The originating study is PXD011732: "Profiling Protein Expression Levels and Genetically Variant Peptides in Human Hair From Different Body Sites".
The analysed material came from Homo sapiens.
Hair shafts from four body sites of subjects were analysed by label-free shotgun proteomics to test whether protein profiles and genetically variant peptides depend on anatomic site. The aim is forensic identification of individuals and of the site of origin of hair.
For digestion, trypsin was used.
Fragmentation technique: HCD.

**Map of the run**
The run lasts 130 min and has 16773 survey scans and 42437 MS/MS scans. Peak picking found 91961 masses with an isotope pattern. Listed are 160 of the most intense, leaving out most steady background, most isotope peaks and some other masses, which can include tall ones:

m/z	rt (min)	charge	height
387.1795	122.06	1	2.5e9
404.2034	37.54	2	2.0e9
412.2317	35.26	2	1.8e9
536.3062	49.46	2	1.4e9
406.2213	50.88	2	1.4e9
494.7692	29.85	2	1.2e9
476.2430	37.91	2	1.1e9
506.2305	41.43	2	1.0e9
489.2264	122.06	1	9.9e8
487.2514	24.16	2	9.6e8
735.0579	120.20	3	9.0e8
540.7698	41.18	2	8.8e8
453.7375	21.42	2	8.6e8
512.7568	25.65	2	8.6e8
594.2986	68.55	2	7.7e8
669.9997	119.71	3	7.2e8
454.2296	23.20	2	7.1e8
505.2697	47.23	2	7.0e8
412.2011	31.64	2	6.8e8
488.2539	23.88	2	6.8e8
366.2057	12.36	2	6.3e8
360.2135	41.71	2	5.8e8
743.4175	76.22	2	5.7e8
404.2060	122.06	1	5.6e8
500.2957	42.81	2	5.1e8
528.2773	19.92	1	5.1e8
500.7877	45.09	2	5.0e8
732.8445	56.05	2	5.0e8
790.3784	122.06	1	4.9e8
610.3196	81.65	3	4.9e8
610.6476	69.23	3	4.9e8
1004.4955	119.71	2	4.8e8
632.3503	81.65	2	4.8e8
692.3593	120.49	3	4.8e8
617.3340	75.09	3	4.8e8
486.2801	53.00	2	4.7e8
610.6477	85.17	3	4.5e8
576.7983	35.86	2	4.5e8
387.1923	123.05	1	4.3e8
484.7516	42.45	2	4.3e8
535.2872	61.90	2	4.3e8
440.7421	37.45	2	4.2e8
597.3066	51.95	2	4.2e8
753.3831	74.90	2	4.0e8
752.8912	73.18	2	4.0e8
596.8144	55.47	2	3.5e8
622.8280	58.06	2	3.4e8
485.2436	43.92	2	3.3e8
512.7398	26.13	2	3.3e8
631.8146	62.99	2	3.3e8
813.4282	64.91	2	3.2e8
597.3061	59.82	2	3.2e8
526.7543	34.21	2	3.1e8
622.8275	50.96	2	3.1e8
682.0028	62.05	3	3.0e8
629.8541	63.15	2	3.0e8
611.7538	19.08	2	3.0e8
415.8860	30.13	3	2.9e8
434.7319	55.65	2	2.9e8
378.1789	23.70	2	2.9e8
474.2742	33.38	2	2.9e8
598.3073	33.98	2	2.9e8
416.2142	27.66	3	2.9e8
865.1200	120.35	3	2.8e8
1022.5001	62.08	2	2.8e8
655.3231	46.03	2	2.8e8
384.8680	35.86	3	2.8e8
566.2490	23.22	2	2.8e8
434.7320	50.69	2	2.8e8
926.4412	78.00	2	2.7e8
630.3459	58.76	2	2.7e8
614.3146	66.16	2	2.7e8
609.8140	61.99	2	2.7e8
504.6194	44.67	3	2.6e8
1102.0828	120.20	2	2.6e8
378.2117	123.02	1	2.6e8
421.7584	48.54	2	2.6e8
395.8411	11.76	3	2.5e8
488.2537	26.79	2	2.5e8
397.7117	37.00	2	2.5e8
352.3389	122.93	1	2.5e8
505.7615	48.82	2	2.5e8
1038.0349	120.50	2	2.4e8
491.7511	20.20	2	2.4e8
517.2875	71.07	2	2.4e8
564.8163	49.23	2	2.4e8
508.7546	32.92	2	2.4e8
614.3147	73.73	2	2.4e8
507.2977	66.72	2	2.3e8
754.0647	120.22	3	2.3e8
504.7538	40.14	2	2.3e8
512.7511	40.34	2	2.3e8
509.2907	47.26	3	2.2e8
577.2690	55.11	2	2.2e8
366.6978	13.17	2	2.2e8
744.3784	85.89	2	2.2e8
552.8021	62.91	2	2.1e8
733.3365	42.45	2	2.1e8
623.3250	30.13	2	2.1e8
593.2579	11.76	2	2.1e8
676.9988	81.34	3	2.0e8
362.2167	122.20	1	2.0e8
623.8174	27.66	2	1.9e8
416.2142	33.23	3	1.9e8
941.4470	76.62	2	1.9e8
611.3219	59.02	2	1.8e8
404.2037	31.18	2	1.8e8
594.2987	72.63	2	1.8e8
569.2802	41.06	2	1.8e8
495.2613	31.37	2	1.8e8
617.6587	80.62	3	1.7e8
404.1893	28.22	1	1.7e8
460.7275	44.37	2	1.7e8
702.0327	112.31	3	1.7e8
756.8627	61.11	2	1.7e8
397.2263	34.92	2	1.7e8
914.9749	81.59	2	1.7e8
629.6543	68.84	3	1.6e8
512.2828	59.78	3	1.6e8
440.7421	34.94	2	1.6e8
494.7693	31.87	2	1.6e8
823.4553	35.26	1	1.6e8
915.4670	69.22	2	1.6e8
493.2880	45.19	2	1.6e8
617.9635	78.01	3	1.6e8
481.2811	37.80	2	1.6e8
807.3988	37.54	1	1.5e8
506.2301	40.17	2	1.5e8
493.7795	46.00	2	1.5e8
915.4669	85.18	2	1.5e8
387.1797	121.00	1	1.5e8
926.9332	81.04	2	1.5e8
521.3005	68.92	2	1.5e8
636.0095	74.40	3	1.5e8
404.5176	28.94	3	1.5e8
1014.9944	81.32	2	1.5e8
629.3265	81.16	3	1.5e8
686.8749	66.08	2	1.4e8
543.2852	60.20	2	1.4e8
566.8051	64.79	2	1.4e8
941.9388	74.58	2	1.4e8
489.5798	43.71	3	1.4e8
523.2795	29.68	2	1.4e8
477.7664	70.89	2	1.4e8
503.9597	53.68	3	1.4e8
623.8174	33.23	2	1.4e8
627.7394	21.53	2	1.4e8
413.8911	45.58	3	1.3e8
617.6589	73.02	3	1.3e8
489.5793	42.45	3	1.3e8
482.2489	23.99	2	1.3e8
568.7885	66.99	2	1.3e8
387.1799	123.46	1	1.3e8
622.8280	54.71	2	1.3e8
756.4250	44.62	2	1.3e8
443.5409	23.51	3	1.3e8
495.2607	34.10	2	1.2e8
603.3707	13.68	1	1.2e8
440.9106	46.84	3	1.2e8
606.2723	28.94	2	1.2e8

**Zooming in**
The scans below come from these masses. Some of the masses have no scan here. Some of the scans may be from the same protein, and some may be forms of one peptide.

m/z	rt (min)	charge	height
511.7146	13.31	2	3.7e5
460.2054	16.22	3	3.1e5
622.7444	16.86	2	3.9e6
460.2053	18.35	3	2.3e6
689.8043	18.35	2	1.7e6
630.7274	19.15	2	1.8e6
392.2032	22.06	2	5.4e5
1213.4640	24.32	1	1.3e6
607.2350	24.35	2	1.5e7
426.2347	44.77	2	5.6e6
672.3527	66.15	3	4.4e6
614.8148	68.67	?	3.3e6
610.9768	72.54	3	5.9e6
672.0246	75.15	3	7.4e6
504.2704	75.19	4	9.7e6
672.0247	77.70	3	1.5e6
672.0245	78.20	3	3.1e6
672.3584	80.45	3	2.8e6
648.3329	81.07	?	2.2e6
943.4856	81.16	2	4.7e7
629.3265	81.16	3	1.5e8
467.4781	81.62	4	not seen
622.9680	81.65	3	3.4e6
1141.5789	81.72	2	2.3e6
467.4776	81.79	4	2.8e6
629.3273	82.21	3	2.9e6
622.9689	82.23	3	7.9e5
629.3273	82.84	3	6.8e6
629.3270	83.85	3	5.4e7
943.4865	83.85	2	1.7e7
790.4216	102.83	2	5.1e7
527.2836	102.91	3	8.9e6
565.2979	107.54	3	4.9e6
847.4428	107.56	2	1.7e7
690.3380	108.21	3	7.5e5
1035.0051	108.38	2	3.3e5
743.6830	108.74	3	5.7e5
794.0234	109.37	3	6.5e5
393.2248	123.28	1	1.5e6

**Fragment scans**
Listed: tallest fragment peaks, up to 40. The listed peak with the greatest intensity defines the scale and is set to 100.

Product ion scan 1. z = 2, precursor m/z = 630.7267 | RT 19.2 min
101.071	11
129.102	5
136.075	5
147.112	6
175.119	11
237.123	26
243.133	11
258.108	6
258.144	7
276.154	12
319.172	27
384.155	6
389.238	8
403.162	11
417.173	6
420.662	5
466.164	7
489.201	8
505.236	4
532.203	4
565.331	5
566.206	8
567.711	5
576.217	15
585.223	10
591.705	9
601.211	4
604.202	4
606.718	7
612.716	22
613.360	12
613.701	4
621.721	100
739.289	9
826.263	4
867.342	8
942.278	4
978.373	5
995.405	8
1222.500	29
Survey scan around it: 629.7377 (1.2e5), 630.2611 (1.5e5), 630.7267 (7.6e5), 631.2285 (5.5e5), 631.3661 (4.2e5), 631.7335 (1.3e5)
Putative peptide: EAEC[+57.0215]VEADSGR with a calcium ion in place of two protons (+37.947 Da); the site is not settled
Reliability: long shot, 30%
Peak assignments: 175.12 y1, 319.17 y3, 417.17 y4-17, 505.24 y5, 566.21 y10^2+, 621.72 precursor-18^2+, 942.28 b8

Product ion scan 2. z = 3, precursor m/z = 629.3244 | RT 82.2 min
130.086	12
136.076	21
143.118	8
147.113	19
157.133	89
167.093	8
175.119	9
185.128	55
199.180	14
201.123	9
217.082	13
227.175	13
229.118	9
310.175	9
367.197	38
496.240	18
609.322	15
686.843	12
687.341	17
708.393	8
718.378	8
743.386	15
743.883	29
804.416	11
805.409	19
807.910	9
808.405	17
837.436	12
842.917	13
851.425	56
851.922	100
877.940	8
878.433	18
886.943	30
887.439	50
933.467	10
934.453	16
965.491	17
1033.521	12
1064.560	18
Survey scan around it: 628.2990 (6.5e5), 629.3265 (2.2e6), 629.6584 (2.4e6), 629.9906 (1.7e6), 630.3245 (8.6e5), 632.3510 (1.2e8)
Putative peptide: LASELNH[+57.0215]VQEVLEGYK
Reliability: likely, 75%
Peak assignments: 130.09 y1-17, 136.08 immonium Y, 147.11 y1, 157.13 a2, 185.13 b2, 201.12 EV-28 internal, 217.08 SE internal, 229.12 EV internal, 310.18 y2, 367.20 y3, 496.24 y4, 609.32 y5, 686.84 y11^2+, 687.34 y11^2+ isotope, 708.39 y6, 743.39 y12^2+, 807.91 y13^2+, 808.41 y13^2+ isotope, 837.44 y7, 842.92 y14-17^2+, 851.43 y14^2+, 851.92 y14^2+ isotope, 877.94 y15-18^2+, 878.43 y15-17^2+, 886.94 y15^2+, 887.44 y15^2+ isotope, 965.49 y8, 1064.56 y9

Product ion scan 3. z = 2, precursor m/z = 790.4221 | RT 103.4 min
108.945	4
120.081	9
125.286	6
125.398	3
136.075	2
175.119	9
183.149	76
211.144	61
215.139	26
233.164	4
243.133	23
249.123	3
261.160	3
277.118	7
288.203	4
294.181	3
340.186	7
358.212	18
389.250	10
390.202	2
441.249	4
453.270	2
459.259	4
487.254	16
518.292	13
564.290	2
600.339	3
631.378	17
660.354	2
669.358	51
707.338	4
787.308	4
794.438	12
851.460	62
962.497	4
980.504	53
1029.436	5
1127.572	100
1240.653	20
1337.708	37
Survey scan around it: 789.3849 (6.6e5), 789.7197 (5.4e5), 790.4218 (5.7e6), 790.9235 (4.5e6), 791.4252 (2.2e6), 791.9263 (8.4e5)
Putative peptide: LEPLFEGYIETLR
Reliability: near certain, 99%
Peak assignments: 120.08 immonium F, 136.08 immonium Y, 175.12 y1, 183.15 PL-28 internal, 211.14 PL internal, 215.14 a2, 233.16 LF-28 internal, 243.13 b2, 249.12 FE-28 internal, 261.16 LF internal, 277.12 FE internal, 288.20 y2, 340.19 b3, 358.21 PLF internal, 389.25 y3, 390.20 LFE internal, 453.27 b4, 487.25 EPLF internal, 518.29 y4, 564.29 y9^2+, 600.34 b5, 631.38 y5, 660.35 y11-18^2+, 669.36 y11^2+, 707.34 PLFEGY internal, 794.44 y6, 851.46 y7, 962.50 y8-18, 980.50 y8, 1127.57 y9, 1240.65 y10, 1337.71 y11

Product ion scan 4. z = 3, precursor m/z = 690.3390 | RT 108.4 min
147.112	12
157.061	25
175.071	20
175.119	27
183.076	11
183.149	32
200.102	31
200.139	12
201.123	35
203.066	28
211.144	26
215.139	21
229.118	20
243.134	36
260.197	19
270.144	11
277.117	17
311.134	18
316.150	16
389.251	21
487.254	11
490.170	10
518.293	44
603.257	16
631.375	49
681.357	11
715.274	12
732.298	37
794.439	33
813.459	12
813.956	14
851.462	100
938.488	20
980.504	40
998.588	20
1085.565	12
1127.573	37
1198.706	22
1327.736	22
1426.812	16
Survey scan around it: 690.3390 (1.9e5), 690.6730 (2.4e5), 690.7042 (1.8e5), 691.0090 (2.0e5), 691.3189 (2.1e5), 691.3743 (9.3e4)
Compared with scan 3, this peptide measures about 489.17 Da heavier. Shared peaks include scan 3's y1, y3, y4, y5, y6, y7, y8 and y9. Shifted by that mass: scan 3's b2 to 732.30 (b6 here).
Putative peptide: C[+57.0215]QSNLEPLFEGYIETLR
Reliability: near certain, 99%
Peak assignments: 175.12 y1, 183.15 PL-28 internal, 211.14 PL internal, 215.14 TL internal, 243.13 LE internal, 277.12 FE internal, 389.25 y3, 487.25 EPLF internal, 490.17 b4, 518.29 y4, 603.26 b5, 631.38 y5, 715.27 b6-17, 732.30 b6, 794.44 y6, 851.46 y7, 980.50 y8, 1127.57 y9

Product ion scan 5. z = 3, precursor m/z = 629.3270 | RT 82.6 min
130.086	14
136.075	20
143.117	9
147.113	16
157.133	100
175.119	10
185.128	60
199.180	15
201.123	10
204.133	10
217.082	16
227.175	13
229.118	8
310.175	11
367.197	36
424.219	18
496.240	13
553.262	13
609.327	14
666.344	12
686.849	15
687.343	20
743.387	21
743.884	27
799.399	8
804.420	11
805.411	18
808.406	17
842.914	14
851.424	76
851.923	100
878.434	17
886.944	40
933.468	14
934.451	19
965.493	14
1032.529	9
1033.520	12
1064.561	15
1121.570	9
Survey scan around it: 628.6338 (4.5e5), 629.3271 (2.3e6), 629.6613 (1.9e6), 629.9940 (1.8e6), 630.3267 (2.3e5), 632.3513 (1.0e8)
Putative peptide: none found

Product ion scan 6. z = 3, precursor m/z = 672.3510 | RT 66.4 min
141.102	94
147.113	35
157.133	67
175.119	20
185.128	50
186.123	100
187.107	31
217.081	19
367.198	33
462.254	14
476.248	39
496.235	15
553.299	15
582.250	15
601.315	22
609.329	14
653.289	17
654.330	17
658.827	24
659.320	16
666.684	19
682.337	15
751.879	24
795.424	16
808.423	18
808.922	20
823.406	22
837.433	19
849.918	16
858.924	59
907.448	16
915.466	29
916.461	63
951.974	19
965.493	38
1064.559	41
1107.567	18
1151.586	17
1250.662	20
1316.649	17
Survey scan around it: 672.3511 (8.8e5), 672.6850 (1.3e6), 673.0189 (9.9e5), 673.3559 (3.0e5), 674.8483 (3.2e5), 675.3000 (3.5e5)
Putative peptide: LASELNHVQEVLEGYK[+58.0055]K
Reliability: long shot, 35%
Peak assignments: 147.11 y1, 157.13 a2, 185.13 b2, 553.30 y4, 682.34 y5, 751.88 b14-17^2+, 795.42 y6, 907.45 y15-17^2+, 1151.59 y9, 1250.66 y10

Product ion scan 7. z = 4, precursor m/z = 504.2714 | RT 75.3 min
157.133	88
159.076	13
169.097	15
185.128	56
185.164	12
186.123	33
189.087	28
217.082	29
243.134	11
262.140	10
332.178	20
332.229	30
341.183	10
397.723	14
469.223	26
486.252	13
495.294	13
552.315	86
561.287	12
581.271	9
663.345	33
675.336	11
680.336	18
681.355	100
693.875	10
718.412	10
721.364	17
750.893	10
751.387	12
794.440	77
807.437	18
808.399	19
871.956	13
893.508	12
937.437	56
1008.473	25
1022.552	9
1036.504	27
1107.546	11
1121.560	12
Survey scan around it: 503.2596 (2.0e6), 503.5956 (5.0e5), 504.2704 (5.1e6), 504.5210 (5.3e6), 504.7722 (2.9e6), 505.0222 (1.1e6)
Putative peptide: LASELNHVQEVLEGYK[+57.0215]K
Reliability: likely, 65%
Could also be: LASELNHVQEVLEGYKK[+57.0215] (long shot, 10%)
The peaks do not settle the modification site.
Peak assignments (top candidate): 157.13 a2, 159.08 AS internal, 185.13 b2, 189.09 SE-28 internal, 217.08 SE internal, 243.13 EL internal, 332.18 y5-18^2+, 332.23 y2, 341.18 y5^2+, 397.72 y6^2+, 495.29 y3, 552.32 y4, 561.29 b10^2+, 663.35 y5-18, 681.36 y5, 693.88 y11^2+, 750.89 y12^2+, 751.39 b14-18^2+, 794.44 y6, 807.44 y13^2+, 871.96 y14^2+, 893.51 y7, 1022.55 y8, 1121.56 b10

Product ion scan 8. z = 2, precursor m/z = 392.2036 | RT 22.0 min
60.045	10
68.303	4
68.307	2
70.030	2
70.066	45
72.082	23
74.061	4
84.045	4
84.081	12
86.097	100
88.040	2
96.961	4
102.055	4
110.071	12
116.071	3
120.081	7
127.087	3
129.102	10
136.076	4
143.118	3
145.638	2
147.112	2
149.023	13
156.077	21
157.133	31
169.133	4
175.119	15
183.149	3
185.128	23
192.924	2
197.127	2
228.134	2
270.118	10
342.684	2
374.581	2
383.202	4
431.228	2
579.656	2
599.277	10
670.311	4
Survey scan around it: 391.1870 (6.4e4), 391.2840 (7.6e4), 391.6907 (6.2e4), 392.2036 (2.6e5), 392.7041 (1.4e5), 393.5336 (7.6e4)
Putative peptide: LASELNH
Reliability: very likely, 95%
Peak assignments: 60.05 immonium S, 84.05 immonium E-18, 86.10 immonium L/I, 102.06 immonium E, 110.07 immonium H, 156.08 y1, 157.13 a2, 185.13 b2, 228.13 LN internal, 270.12 y2, 383.20 y3, 599.28 y5, 670.31 y6

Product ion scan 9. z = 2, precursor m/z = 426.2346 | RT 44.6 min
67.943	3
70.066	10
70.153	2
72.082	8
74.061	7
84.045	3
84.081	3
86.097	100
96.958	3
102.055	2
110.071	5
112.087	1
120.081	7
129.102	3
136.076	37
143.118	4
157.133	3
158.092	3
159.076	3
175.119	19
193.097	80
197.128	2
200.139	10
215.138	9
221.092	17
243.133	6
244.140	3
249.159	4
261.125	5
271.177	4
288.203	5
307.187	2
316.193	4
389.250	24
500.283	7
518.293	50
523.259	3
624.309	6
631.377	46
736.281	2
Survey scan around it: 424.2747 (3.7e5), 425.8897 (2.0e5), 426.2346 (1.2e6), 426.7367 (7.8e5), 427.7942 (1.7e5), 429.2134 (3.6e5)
Compared with scan 3, the neutral mass is about 728.38 Da lighter. Recurring here: scan 3's y1, y2, y3, y4 and y5.
Putative peptide: GYIETLR
Reliability: near certain, 99%
Peak assignments: 74.06 immonium T, 84.05 immonium E-18, 86.10 immonium L/I, 102.06 immonium E, 112.09 immonium R-17, 136.08 immonium Y, 158.09 y1-17, 175.12 y1, 193.10 a2, 197.13 TL-18 internal, 215.14 TL internal, 221.09 b2, 243.13 IE internal, 271.18 y2-17, 288.20 y2, 307.19 y5-18^2+, 316.19 y5^2+, 389.25 y3, 500.28 y4-18, 518.29 y4, 631.38 y5

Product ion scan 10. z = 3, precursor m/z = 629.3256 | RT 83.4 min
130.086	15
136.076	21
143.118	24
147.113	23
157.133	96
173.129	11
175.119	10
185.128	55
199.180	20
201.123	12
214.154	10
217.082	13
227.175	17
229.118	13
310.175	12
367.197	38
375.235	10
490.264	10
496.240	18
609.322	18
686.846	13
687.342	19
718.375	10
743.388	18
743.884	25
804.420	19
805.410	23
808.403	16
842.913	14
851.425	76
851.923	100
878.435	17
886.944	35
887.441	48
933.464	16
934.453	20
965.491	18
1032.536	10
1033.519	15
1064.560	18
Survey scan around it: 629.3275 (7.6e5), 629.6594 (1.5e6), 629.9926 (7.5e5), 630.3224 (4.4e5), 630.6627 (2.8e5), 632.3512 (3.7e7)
Putative peptide: none found

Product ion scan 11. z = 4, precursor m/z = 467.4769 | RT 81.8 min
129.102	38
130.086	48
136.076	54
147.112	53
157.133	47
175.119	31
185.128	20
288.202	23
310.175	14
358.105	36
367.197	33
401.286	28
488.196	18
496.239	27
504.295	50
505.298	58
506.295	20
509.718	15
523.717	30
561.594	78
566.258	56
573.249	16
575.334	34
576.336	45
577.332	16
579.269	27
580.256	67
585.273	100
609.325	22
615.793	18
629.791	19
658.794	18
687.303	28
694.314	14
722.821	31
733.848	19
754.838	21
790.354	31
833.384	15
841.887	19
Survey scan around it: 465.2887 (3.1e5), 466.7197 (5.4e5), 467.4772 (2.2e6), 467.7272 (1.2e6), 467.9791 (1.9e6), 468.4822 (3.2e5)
Putative peptide: LASELNHVQEVLEGYK and a calcium ion in place of two protons (+37.947 Da), position not fixed by the fragments
Reliability: very likely, 90%
Peak assignments: 129.10 y1-18, 130.09 y1-17, 136.08 immonium Y, 147.11 y1, 157.13 a2, 185.13 b2, 310.18 y2, 367.20 y3, 496.24 y4, 561.59 y14^3+, 580.26 b10^2+, 585.27 y15^3+, 609.33 y5, 629.79 b11^2+, 733.85 y12^2+, 841.89 y14^2+

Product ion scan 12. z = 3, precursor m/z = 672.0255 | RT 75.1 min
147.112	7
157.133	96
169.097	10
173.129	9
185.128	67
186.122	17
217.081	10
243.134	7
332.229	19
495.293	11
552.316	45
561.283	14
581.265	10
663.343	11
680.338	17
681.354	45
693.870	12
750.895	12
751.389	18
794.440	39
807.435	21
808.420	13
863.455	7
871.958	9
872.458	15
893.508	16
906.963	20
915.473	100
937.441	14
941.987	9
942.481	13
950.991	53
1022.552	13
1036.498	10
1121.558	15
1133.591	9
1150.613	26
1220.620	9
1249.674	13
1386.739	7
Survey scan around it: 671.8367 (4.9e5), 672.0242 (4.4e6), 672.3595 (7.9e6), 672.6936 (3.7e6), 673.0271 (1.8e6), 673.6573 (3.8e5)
Relative to scan 11, this peptide measures about 147.18 Da heavier. Recurring here: that scan's b2 and y1. Moved by the same mass, divided by the ion's charge: that scan's y12^2+ to 807.44 (y13^2+ here), y14^2+ to 915.47 (y15^2+ here).
Putative peptide: LASELNHVQEVLEGYK[+57.0215]K
Reliability: very likely, 85%
Peak assignments: 147.11 y1, 157.13 a2, 185.13 b2, 217.08 SE internal, 243.13 EL internal, 332.23 y2, 495.29 y3, 552.32 y4, 561.28 b10^2+, 663.34 y5-18, 681.35 y5, 693.87 y11^2+, 750.90 y12^2+, 751.39 b14-18^2+, 794.44 y6, 807.44 y13^2+, 871.96 y14^2+, 872.46 y14^2+ isotope, 893.51 y7, 906.96 y15-17^2+, 915.47 y15^2+, 941.99 y16-18^2+, 942.48 y16-17^2+, 950.99 y16^2+, 1022.55 y8, 1121.56 b10, 1133.59 y9-17, 1150.61 y9, 1220.62 b11, 1249.67 y10, 1386.74 y11

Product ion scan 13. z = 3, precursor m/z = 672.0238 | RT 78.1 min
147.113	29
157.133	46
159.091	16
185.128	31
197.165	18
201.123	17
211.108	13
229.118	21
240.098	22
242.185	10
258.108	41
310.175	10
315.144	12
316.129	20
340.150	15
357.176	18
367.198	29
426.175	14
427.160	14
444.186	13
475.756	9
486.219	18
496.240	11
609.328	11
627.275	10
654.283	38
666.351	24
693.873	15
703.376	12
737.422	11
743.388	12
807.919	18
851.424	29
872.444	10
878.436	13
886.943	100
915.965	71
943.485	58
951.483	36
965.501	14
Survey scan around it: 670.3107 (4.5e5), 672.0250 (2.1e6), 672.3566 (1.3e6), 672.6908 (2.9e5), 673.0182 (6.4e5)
Putative peptide: LASELNH[+57.0215]VQEVLEGYKK
Reliability: long shot, 30%
Could also be: LASELNHVQE[+57.0215]VLEGYKK (long shot, 5%)
The peaks do not settle the modification site.
Peak assignments (top candidate): 147.11 y1, 157.13 a2, 185.13 b2, 666.35 precursor-17^3+, 693.87 y11^2+, 737.42 y6

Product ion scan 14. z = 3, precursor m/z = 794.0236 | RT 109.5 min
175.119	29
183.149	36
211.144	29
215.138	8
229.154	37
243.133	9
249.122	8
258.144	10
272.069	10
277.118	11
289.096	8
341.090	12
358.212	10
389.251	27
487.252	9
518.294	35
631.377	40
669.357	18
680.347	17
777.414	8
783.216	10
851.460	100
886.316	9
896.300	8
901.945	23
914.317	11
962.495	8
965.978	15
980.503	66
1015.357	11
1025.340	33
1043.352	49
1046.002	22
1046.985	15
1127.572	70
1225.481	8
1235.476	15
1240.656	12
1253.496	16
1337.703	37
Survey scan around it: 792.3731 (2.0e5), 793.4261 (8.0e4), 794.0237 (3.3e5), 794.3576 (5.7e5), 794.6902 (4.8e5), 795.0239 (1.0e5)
Against scan 4, this peptide measures about 311.05 Da heavier. Recurring here: scan 4's y1, y3, y4, y5, y7, y8 and y9. Shifted by that mass: that scan's b6 to 1043.35 (b8 here).
Putative peptide: EC[+57.0215]C[+57.0215]QSNLEPLFEGYIETLR + a sodium ion in place of a proton (+21.982 Da) (site open)
Reliability: very likely, 90%
Peak assignments: 175.12 y1, 183.15 PL-28 internal, 211.14 PL internal, 215.14 TL internal, 243.13 IE internal, 249.12 FE-28 internal, 272.07 b2-18, 277.12 FE internal, 289.10 C[+57.0215]Q internal, 358.21 PLF internal, 389.25 y3, 487.25 PLFE internal, 518.29 y4, 631.38 y5, 669.36 y11^2+, 777.41 y6-17, 851.46 y7, 901.95 y15^2+, 962.50 y8-18, 965.98 y16^2+, 980.50 y8, 1015.36 a8, 1025.34 b8-18, 1043.35 b8, 1046.00 y17^2+, 1127.57 y9, 1235.48 b10-18, 1240.66 y10, 1253.50 b10, 1337.70 y11

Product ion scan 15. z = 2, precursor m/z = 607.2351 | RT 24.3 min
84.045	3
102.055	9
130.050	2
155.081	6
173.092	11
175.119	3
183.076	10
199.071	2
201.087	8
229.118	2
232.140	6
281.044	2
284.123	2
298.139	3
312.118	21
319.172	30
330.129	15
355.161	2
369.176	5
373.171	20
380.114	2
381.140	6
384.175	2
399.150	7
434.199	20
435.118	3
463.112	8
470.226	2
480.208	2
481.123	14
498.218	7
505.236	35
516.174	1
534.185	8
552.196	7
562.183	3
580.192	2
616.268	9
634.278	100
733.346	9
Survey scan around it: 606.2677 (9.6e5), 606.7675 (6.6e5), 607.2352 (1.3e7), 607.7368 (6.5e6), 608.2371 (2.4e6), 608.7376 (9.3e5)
Putative peptide: EAEC[+47.9847]VEADSGR
Reliability: very likely, 90%
Peak assignments: 84.05 immonium E-18, 102.06 a1, 173.09 a2, 175.12 y1, 183.08 b2-18, 201.09 b2, 229.12 VE internal, 232.14 y2, 281.04 EC[+47.9847] internal, 312.12 b3-18, 319.17 y3, 330.13 b3, 380.11 EC[+47.9847]V internal, 434.20 y4, 463.11 b4-18, 481.12 b4, 505.24 y5, 552.20 a5, 562.18 b5-18, 580.19 b5, 616.27 y6-18, 634.28 y6, 733.35 y7

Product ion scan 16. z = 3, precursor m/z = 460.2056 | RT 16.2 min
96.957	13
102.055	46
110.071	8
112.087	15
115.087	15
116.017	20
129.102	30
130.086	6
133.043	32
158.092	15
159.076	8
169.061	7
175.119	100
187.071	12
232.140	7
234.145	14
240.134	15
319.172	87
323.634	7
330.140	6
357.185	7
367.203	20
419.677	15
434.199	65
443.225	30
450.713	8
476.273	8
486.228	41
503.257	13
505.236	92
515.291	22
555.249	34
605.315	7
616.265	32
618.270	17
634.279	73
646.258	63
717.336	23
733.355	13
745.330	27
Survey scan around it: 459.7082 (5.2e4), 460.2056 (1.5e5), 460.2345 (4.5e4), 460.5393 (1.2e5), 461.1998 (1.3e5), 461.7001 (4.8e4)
Against scan 15, this peptide measures about 165.14 Da heavier. The peaks in common include scan 15's y1, y2, y3, y4, y5 and y6. Shifted by that mass: that scan's b4 to 646.26 (b5 here), b5 to 745.33 (b6 here).
Putative peptide: REAEC[+57.0215]VEADSGR
Reliability: near certain, 99%
Peak assignments: 102.06 immonium E, 112.09 immonium R-17, 133.04 immonium C(cam), 158.09 y1-17, 159.08 AD-28 internal, 175.12 y1, 187.07 AD internal, 232.14 y2, 319.17 y3, 323.63 b5^2+, 357.19 b3, 434.20 y4, 486.23 b4, 505.24 y5, 616.27 y6-18, 618.27 a5, 634.28 y6, 646.26 b5, 717.34 a6, 745.33 b6

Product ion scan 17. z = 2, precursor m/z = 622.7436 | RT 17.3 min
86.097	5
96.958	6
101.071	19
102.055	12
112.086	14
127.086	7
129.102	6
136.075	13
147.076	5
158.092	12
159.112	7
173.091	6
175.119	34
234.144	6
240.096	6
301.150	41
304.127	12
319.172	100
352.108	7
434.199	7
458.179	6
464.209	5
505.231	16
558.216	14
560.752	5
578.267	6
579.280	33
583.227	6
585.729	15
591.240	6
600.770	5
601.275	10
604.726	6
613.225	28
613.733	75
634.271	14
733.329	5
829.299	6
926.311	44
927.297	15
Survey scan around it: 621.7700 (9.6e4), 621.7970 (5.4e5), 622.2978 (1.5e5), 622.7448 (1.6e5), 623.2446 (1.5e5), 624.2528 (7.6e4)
Relative to scan 15, the neutral mass is about 31.02 Da heavier. The peaks in common include scan 15's y1, y3, y4, y5, y6 and y7.
Putative peptide: EAEC[+57.0215]VEADSGR + a sodium ion in place of a proton (+21.982 Da) (site open)
Reliability: very likely, 90%
Peak assignments: 102.06 immonium E, 112.09 immonium R-17, 158.09 y1-17, 175.12 y1, 319.17 y3, 352.11 b3, 434.20 y4, 505.23 y5, 613.73 precursor-18^2+, 634.27 y6, 733.33 y7, 926.31 b8

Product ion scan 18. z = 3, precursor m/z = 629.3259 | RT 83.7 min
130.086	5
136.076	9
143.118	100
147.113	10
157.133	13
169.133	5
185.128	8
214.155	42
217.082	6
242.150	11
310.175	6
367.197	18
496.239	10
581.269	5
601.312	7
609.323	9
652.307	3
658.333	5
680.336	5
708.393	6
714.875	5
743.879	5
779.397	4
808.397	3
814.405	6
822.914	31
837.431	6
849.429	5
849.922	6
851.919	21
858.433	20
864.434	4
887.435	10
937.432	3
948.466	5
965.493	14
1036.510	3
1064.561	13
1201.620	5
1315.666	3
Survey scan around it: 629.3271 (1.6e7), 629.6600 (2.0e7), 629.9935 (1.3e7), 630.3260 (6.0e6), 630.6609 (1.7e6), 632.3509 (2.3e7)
Relative to scan 11, this peptide measures about 19.08 Da heavier. Recurring here: scan 11's y1, y2, y3, y4 and y5.
Putative peptide: [+57.0215]-LASELNHVQEVLEGYK
Reliability: very likely, 85%
Peak assignments: 130.09 y1-17, 136.08 immonium Y, 143.12 a1, 147.11 y1, 214.16 a2, 217.08 SE internal, 242.15 b2, 310.18 y2, 367.20 y3, 496.24 y4, 601.31 y10^2+, 609.32 y5, 658.33 y11^2+, 708.39 y6, 714.88 y12^2+, 779.40 y13^2+, 814.41 y14-17^2+, 822.91 y14^2+, 837.43 y7, 849.43 y15-18^2+, 849.92 y15-17^2+, 858.43 y15^2+, 948.47 y8-17, 965.49 y8, 1064.56 y9, 1201.62 y10, 1315.67 y11

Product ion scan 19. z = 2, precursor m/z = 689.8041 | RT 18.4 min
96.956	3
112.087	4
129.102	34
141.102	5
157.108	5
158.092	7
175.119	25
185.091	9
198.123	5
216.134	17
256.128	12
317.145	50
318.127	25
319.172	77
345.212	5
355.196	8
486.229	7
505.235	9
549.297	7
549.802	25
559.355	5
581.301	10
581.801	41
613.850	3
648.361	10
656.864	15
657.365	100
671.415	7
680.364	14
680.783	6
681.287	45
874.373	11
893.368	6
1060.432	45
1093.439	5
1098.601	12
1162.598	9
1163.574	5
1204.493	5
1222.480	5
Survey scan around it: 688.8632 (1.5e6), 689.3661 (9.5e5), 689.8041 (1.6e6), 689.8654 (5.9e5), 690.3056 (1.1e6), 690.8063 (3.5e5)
The same neutral mass as scan 16, in a different charge state, but 2 min later. The peaks in common include that scan's b4, y1, y3 and y5.
Putative peptide: REAEC[+57.0215]VEADSGR
Reliability: near certain, 99%
Peak assignments: 112.09 immonium R-17, 157.11 y1-18, 158.09 y1-17, 175.12 y1, 319.17 y3, 486.23 b4, 505.24 y5, 681.29 precursor-17^2+, 874.37 b7, 893.37 y8, 1060.43 b9, 1093.44 y10, 1204.49 b11, 1222.48 y11

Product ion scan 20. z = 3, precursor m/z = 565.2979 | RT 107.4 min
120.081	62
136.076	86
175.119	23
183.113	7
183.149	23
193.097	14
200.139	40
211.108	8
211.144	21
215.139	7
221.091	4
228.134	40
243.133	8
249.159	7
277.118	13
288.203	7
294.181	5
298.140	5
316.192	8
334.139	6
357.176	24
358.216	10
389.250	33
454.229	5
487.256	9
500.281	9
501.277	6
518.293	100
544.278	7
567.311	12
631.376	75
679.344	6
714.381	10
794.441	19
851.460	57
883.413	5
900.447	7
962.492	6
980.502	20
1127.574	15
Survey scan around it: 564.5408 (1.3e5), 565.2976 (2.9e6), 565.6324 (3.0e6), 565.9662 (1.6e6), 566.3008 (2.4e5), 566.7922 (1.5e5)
Relative to scan 3, this peptide measures about 114.04 Da heavier. Recurring here: that scan's y2, y3, y4, y5, y6, y7, y8 and y9. Shifted by that mass: that scan's b2 to 357.18 (b3 here), b3 to 454.23 (b4 here), b4 to 567.31 (b5 here), b5 to 714.38 (b6 here).
Putative peptide: NLEPLFEGYIETLR
Reliability: near certain, 99%
Peak assignments: 120.08 immonium F, 136.08 immonium Y, 175.12 y1, 183.15 PL-28 internal, 193.10 GY-28 internal, 200.14 a2, 211.11 b2-17, 211.14 PL internal, 215.14 TL internal, 221.09 GY internal, 228.13 b2, 243.13 LE internal, 277.12 FE internal, 288.20 y2, 316.19 y5^2+, 334.14 FEG internal, 357.18 b3, 389.25 y3, 454.23 b4, 487.26 EPLF internal, 500.28 y4-18, 518.29 y4, 544.28 PLFEG internal, 567.31 b5, 631.38 y5, 714.38 b6, 794.44 y6, 851.46 y7, 883.41 b8-17, 900.45 b8, 962.49 y8-18, 980.50 y8, 1127.57 y9

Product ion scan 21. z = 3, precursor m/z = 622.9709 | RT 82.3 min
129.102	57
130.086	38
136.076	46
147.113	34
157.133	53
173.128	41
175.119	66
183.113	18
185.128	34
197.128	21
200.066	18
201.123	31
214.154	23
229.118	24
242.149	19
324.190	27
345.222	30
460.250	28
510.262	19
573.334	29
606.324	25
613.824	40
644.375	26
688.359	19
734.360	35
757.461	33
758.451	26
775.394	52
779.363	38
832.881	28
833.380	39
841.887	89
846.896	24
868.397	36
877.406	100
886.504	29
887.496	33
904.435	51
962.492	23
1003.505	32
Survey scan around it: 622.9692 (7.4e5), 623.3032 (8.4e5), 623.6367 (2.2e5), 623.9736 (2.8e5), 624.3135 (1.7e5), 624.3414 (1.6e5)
Putative peptide: LASELNHVQEVLEGYK and a potassium ion in place of a proton (+37.956 Da), position not fixed by the fragments
Reliability: toss-up, 40%
Peak assignments: 129.10 y1-18, 130.09 y1-17, 136.08 immonium Y, 147.11 y1, 157.13 a2, 185.13 b2, 779.36 b14^2+, 832.88 y14-18^2+, 833.38 y14-17^2+, 841.89 y14^2+, 868.40 y15-18^2+, 877.41 y15^2+

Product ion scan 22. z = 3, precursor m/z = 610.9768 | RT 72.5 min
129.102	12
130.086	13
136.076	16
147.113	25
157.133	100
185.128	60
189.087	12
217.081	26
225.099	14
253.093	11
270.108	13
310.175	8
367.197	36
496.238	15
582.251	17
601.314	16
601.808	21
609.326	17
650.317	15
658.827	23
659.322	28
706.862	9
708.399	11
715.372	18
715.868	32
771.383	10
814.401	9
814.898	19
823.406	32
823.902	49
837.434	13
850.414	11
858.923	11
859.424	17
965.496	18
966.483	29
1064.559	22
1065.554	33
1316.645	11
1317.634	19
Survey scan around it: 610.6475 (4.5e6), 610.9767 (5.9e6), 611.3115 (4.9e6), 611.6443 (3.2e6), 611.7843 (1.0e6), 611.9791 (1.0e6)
Relative to scan 18, this peptide measures about 55.05 Da lighter. Shared peaks include scan 18's y1, y2, y3, y4, y5, y6 and y7.
Putative peptide: LASELN[+0.9840]HVQ[+0.9840]EVLEGYK
Reliability: very likely, 90%
Peak assignments: 129.10 y1-18, 130.09 y1-17, 136.08 immonium Y, 147.11 y1, 157.13 a2, 185.13 b2, 189.09 SE-28 internal, 217.08 SE internal, 225.10 N[+0.9840]H-28 internal, 253.09 N[+0.9840]H internal, 310.18 y2, 367.20 y3, 496.24 y4, 601.81 y10^2+, 609.33 y5, 650.32 y11-18^2+, 659.32 y11^2+, 706.86 y12-18^2+, 708.40 y6, 715.87 y12^2+, 771.38 y13-18^2+, 814.90 y14-18^2+, 823.90 y14^2+, 837.43 y7, 850.41 y15-18^2+, 859.42 y15^2+, 966.48 y8, 1065.55 y9, 1317.63 y11

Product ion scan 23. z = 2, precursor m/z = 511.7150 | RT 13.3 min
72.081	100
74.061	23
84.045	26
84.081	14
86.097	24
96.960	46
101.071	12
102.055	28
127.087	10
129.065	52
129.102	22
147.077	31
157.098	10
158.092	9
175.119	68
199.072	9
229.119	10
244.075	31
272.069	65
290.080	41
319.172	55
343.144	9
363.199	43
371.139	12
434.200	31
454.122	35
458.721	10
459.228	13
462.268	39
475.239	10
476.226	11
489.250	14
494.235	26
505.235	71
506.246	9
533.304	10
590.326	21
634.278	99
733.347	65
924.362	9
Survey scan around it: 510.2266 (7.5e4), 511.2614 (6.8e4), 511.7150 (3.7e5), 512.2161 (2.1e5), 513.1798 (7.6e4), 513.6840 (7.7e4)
Against scan 19, the neutral mass is about 356.18 Da lighter. The peaks in common include that scan's y1, y3 and y5.
Putative peptide: EC[+57.0215]VEADSGR
Reliability: near certain, 99%
Peak assignments: 72.08 immonium V, 84.05 immonium E-18, 102.06 a1, 158.09 y1-17, 175.12 y1, 229.12 VE internal, 272.07 b2-18, 290.08 b2, 319.17 y3, 371.14 b3-18, 434.20 y4, 505.24 y5, 634.28 y6, 733.35 y7

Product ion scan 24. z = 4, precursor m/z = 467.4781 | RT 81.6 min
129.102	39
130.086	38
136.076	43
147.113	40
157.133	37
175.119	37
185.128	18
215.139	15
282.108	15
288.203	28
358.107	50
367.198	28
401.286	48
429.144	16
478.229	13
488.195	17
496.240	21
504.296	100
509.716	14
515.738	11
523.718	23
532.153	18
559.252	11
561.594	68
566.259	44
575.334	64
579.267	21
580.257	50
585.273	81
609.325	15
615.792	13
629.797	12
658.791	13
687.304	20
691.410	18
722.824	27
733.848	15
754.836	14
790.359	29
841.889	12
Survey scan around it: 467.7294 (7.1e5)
Same precursor as scan 11 and at about the same time. Recurring here: scan 11's y1, y3, y4, y5, y12^2+, y14^2+, y14^3+ and y15^3+.
Putative peptide: LASELNHVQEVLEGYK with a calcium ion in place of two protons (+37.947 Da); the site is not settled
Reliability: very likely, 90%
Peak assignments: 129.10 y1-18, 130.09 y1-17, 136.08 immonium Y, 147.11 y1, 157.13 a2, 185.13 b2, 367.20 y3, 478.23 y4-18, 496.24 y4, 561.59 y14^3+, 580.26 b10^2+, 585.27 y15^3+, 609.33 y5, 733.85 y12^2+, 841.89 y14^2+

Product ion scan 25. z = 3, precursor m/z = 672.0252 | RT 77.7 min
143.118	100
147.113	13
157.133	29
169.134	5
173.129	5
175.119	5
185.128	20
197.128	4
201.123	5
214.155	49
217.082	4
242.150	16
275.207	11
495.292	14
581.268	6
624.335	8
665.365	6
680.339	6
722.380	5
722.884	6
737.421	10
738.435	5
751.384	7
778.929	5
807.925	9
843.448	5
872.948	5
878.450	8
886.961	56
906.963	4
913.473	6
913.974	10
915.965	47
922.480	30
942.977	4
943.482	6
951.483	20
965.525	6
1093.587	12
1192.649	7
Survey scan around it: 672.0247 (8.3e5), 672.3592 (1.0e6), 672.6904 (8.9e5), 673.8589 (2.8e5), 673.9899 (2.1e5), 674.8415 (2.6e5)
Against scan 18, the neutral mass is about 128.10 Da heavier. The peaks in common include that scan's b2 and y1. Shifted by that mass: that scan's y3 to 495.29 (y4 here), y4 to 624.34 (y5 here), y5 to 737.42 (y6 here), y7 to 965.53 (y8 here), y8 to 1093.59 (y9 here).
Putative peptide: [+57.0215]-LASELNHVQEVLEGYKK
Reliability: very likely, 85%
Peak assignments: 143.12 a1, 147.11 y1, 214.16 a2, 217.08 SE internal, 242.15 b2, 275.21 y2, 495.29 y4, 624.34 y5, 665.37 y11^2+, 722.38 y12^2+, 722.88 y12^2+ isotope, 737.42 y6, 751.38 b13-18^2+, 778.93 y13^2+, 843.45 y14^2+, 878.45 y15-17^2+, 886.96 y15^2+, 913.47 y16-18^2+, 913.97 y16-17^2+, 922.48 y16^2+, 965.53 y8, 1093.59 y9, 1192.65 y10

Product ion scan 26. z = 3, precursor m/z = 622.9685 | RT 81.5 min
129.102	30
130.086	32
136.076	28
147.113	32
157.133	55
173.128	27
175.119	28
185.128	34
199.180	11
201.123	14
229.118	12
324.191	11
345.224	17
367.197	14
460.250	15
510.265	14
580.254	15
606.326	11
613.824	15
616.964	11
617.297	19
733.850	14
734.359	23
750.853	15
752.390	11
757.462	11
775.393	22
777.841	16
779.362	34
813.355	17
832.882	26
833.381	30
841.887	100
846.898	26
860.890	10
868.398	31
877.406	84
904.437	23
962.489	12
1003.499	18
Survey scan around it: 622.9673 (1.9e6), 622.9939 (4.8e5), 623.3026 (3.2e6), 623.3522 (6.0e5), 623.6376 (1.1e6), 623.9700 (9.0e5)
Putative peptide: LASELNHVQEVLEGYK + a calcium ion in place of two protons (+37.947 Da) (site open)
Reliability: toss-up, 40%
Peak assignments: 129.10 y1-18, 130.09 y1-17, 136.08 immonium Y, 147.11 y1, 157.13 a2, 185.13 b2, 367.20 y3, 580.25 b10^2+, 616.96 precursor-18^3+, 617.30 precursor-17^3+, 733.85 y12^2+, 750.85 b13^2+, 779.36 b14^2+, 832.88 y14-18^2+, 833.38 y14-17^2+, 841.89 y14^2+, 860.89 b15^2+, 868.40 y15-18^2+, 877.41 y15^2+

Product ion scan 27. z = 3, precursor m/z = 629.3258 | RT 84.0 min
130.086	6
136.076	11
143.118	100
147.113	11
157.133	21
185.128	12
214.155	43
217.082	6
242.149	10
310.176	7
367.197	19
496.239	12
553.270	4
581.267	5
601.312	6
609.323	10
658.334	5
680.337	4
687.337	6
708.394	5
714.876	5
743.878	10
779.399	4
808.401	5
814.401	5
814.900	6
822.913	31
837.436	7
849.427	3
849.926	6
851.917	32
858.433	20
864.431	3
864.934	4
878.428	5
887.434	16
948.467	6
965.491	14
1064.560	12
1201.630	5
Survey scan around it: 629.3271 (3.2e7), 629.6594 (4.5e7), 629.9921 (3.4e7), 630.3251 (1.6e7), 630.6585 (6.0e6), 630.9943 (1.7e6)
The same precursor as scan 18 and at about the same time. Shared peaks include that scan's y8, y9, y10^2+, y11^2+, y12^2+, y13^2+, y14^2+ and y15^2+.
Putative peptide: [+57.0215]-LASELNHVQEVLEGYK
Reliability: very likely, 85%
Peak assignments: 130.09 y1-17, 136.08 immonium Y, 143.12 a1, 147.11 y1, 214.16 a2, 217.08 SE internal, 242.15 b2, 310.18 y2, 367.20 y3, 496.24 y4, 601.31 y10^2+, 609.32 y5, 658.33 y11^2+, 708.39 y6, 714.88 y12^2+, 779.40 y13^2+, 814.40 y14-17^2+, 814.90 y14-17^2+ isotope, 822.91 y14^2+, 837.44 y7, 849.43 y15-18^2+, 849.93 y15-17^2+, 858.43 y15^2+, 948.47 y8-17, 965.49 y8, 1064.56 y9

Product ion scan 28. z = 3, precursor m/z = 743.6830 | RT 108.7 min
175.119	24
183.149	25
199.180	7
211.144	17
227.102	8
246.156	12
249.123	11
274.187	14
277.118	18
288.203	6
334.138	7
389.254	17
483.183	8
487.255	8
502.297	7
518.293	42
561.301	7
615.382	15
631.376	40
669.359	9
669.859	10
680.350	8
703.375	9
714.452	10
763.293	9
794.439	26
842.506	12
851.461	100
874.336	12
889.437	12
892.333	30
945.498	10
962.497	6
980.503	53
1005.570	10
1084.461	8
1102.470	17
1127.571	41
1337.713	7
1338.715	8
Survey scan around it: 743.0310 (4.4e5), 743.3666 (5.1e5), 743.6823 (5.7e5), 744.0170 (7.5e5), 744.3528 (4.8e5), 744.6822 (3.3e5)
Compared with scan 4, the neutral mass is about 160.03 Da heavier. The peaks in common include scan 4's y1, y3, y4, y5, y6, y7, y8 and y9. Shifted by that mass: that scan's b5 to 763.29 (b6 here), b6 to 892.33 (b7 here).
Putative peptide: C[+57.0215]C[+57.0215]QSNLEPLFEGYIETLR
Reliability: near certain, 99%
Peak assignments: 175.12 y1, 183.15 PL-28 internal, 211.14 PL internal, 227.10 EP internal, 249.12 FE-28 internal, 277.12 FE internal, 288.20 y2, 334.14 FEG internal, 389.25 y3, 487.26 EPLF internal, 518.29 y4, 631.38 y5, 669.36 y11^2+, 669.86 y11^2+ isotope, 763.29 b6, 794.44 y6, 851.46 y7, 892.33 b7, 962.50 y8-18, 980.50 y8, 1084.46 b9-18, 1102.47 b9, 1127.57 y9, 1337.71 y11, 1338.72 y11 isotope

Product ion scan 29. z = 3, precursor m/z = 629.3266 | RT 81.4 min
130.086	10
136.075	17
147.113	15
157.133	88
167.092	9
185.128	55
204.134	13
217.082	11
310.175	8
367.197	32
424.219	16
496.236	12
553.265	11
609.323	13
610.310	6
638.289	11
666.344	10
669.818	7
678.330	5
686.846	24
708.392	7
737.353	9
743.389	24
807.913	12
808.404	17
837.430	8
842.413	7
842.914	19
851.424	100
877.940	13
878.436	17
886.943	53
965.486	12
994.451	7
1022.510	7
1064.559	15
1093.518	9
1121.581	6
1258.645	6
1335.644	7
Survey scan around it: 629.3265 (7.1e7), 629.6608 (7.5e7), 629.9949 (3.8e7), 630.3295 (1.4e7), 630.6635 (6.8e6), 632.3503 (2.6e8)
Same precursor as scan 18, but 2 min earlier. A modification may sit on another residue here, which would move the fragments between the two sites. Shared peaks include scan 18's y2, y3, y4, y5, y6, y7, y8 and y9.
Putative peptide: LASELNH[+57.0215]VQEVLEGYK
Reliability: likely, 75%
Peak assignments: 130.09 y1-17, 136.08 immonium Y, 147.11 y1, 157.13 a2, 185.13 b2, 217.08 SE internal, 310.18 y2, 367.20 y3, 496.24 y4, 609.32 y5, 678.33 y11-17^2+, 686.85 y11^2+, 708.39 y6, 743.39 y12^2+, 807.91 y13^2+, 837.43 y7, 842.41 y14-18^2+, 842.91 y14-17^2+, 851.42 y14^2+, 877.94 y15-18^2+, 878.44 y15-17^2+, 886.94 y15^2+, 965.49 y8, 1064.56 y9, 1258.65 y10

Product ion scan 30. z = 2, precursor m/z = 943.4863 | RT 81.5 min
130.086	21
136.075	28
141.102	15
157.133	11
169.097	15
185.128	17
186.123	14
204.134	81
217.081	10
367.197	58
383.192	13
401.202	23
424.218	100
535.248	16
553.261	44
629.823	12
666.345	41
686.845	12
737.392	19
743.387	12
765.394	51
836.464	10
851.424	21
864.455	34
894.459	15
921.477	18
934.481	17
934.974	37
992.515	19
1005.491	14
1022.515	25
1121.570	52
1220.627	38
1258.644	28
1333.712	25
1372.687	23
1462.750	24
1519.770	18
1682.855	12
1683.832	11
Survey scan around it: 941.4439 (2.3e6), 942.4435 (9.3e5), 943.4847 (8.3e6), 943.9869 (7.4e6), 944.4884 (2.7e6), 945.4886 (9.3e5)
Putative peptide: no peptide assigned

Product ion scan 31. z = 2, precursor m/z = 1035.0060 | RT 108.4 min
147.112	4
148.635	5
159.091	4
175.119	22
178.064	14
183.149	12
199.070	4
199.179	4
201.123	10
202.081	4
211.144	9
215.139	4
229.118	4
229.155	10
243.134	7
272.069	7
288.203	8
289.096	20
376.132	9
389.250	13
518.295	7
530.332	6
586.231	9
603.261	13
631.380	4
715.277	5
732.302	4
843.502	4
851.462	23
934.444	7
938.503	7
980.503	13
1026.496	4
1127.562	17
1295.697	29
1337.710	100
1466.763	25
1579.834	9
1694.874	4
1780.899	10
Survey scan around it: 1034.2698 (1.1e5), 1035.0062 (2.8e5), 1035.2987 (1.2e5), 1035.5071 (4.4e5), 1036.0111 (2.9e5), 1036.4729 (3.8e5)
The same neutral mass as scan 4, in a different charge state and at about the same time. Recurring here: scan 4's b6, y1, y3, y4, y5, y7, y8 and y9.
Putative peptide: C[+57.0215]QSNLEPLFEGYIETLR
Reliability: near certain, 99%
Peak assignments: 175.12 y1, 183.15 PL-28 internal, 202.08 SN internal, 211.14 PL internal, 215.14 TL internal, 243.13 LE internal, 272.07 b2-17, 288.20 y2, 289.10 b2, 376.13 b3, 389.25 y3, 518.30 y4, 586.23 b5-17, 603.26 b5, 631.38 y5, 715.28 b6-17, 732.30 b6, 851.46 y7, 980.50 y8, 1026.50 precursor-17^2+, 1127.56 y9, 1337.71 y11, 1466.76 y12, 1579.83 y13, 1780.90 y15

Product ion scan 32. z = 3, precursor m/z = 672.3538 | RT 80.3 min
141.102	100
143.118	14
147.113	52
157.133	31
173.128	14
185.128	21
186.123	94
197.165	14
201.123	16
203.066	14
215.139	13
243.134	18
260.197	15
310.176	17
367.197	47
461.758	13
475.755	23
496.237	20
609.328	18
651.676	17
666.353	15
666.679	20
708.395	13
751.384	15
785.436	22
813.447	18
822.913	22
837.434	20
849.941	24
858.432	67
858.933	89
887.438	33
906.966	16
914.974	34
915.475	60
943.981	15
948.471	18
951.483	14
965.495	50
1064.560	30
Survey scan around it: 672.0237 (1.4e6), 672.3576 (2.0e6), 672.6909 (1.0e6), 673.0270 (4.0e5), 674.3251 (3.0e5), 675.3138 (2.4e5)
Putative peptide: LASELNHVQEVLEGYK[+58.0055]K
Reliability: long shot, 25%
Peak assignments: 147.11 y1, 157.13 a2, 185.13 b2, 666.35 precursor-18^3+, 666.68 precursor-17^3+, 751.38 y12^2+, 906.97 y15-18^2+, 951.48 y16^2+

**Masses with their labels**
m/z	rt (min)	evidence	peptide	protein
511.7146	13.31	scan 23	EC[+57.0215]VEADSGR	KRT86 (or a close relative)
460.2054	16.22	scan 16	REAEC[+57.0215]VEADSGR	KRT86 (or a close relative)
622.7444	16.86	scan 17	EAEC[+57.0215]VEADSGR with a sodium ion in place of a proton (+21.982 Da); the site is not settled	KRT86 (or a close relative)
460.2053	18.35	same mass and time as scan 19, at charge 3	REAEC[+57.0215]VEADSGR	KRT86 (or a close relative)
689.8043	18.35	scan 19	REAEC[+57.0215]VEADSGR	KRT86 (or a close relative)
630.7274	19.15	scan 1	EAEC[+57.0215]VEADSGR with a calcium ion in place of two protons (+37.947 Da); the site is not settled (only a guess)	KRT86 (or a close relative), if the peptide is right
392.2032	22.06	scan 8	LASELNH	KRT86 (or a close relative)
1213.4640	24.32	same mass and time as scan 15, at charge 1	EAEC[+47.9847]VEADSGR	KRT86 (or a close relative)
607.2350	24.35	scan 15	EAEC[+47.9847]VEADSGR	KRT86 (or a close relative)
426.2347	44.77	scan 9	GYIETLR	KRT86 (or a close relative)
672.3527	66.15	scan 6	LASELNHVQEVLEGYK[+58.0055]K (only a guess)	KRT86 (or a close relative), if the peptide is right
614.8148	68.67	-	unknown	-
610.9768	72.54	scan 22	LASELN[+0.9840]HVQ[+0.9840]EVLEGYK	KRT86 (or a close relative)
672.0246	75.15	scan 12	LASELNHVQEVLEGYK[+57.0215]K	KRT86 (or a close relative)
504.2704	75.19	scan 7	LASELNHVQEVLEGYK[+57.0215]K (uncertain)	KRT86 (or a close relative), if the peptide is right
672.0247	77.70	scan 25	[+57.0215]-LASELNHVQEVLEGYKK	KRT86 (or a close relative)
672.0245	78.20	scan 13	LASELNH[+57.0215]VQEVLEGYKK (only a guess)	KRT86 (or a close relative), if the peptide is right
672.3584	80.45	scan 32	LASELNHVQEVLEGYK[+58.0055]K (only a guess)	KRT86 (or a close relative), if the peptide is right
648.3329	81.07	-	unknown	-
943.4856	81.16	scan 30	unknown	-
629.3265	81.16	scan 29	LASELNH[+57.0215]VQEVLEGYK (uncertain)	KRT86 (or a close relative), if the peptide is right
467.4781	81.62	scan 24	LASELNHVQEVLEGYK + a calcium ion in place of two protons (+37.947 Da) (site open)	KRT86 (or a close relative)
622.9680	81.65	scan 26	LASELNHVQEVLEGYK + a calcium ion in place of two protons (+37.947 Da) (site open) (only a guess)	KRT86 (or a close relative), if the peptide is right
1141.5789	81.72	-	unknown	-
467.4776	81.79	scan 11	LASELNHVQEVLEGYK with a calcium ion in place of two protons (+37.947 Da) (unlocalised)	KRT86 (or a close relative)
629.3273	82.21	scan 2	LASELNH[+57.0215]VQEVLEGYK (uncertain)	KRT86 (or a close relative), if the peptide is right
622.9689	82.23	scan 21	LASELNHVQEVLEGYK plus a potassium ion in place of a proton (+37.956 Da), site not determined (only a guess)	KRT86 (or a close relative), if the peptide is right
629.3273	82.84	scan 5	unknown	-
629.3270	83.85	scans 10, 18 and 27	[+57.0215]-LASELNHVQEVLEGYK	KRT86 (or a close relative)
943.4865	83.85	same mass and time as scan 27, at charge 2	[+57.0215]-LASELNHVQEVLEGYK	KRT86 (or a close relative)
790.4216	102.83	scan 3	LEPLFEGYIETLR	KRT86 (or a close relative)
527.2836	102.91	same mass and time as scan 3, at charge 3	LEPLFEGYIETLR	KRT86 (or a close relative)
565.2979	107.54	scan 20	NLEPLFEGYIETLR	KRT86 (or a close relative)
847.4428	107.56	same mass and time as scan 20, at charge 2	NLEPLFEGYIETLR	KRT86 (or a close relative)
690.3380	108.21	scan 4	C[+57.0215]QSNLEPLFEGYIETLR	KRT86 (or a close relative)
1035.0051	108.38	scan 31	C[+57.0215]QSNLEPLFEGYIETLR	KRT86 (or a close relative)
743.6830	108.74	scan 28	C[+57.0215]C[+57.0215]QSNLEPLFEGYIETLR	KRT86 (or a close relative)
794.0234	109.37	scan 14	EC[+57.0215]C[+57.0215]QSNLEPLFEGYIETLR + a sodium ion in place of a proton (+21.982 Da) (site open)	KRT86 (or a close relative)
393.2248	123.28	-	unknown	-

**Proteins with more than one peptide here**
- Scans 3, 4, 8, 9, 11, 12, 14, 15, 16, 17, 18, 19, 20, 22, 23, 24, 25, 27, 28 and 31: 12 peptides of Keratin, type II cuticular Hb6 (KRT86, O43790). These scans cover residues 145-192 of its 486 residues. Each could also come from a close relative. Scans 1, 2, 6, 7, 13, 21, 26, 29 and 32 may belong here too.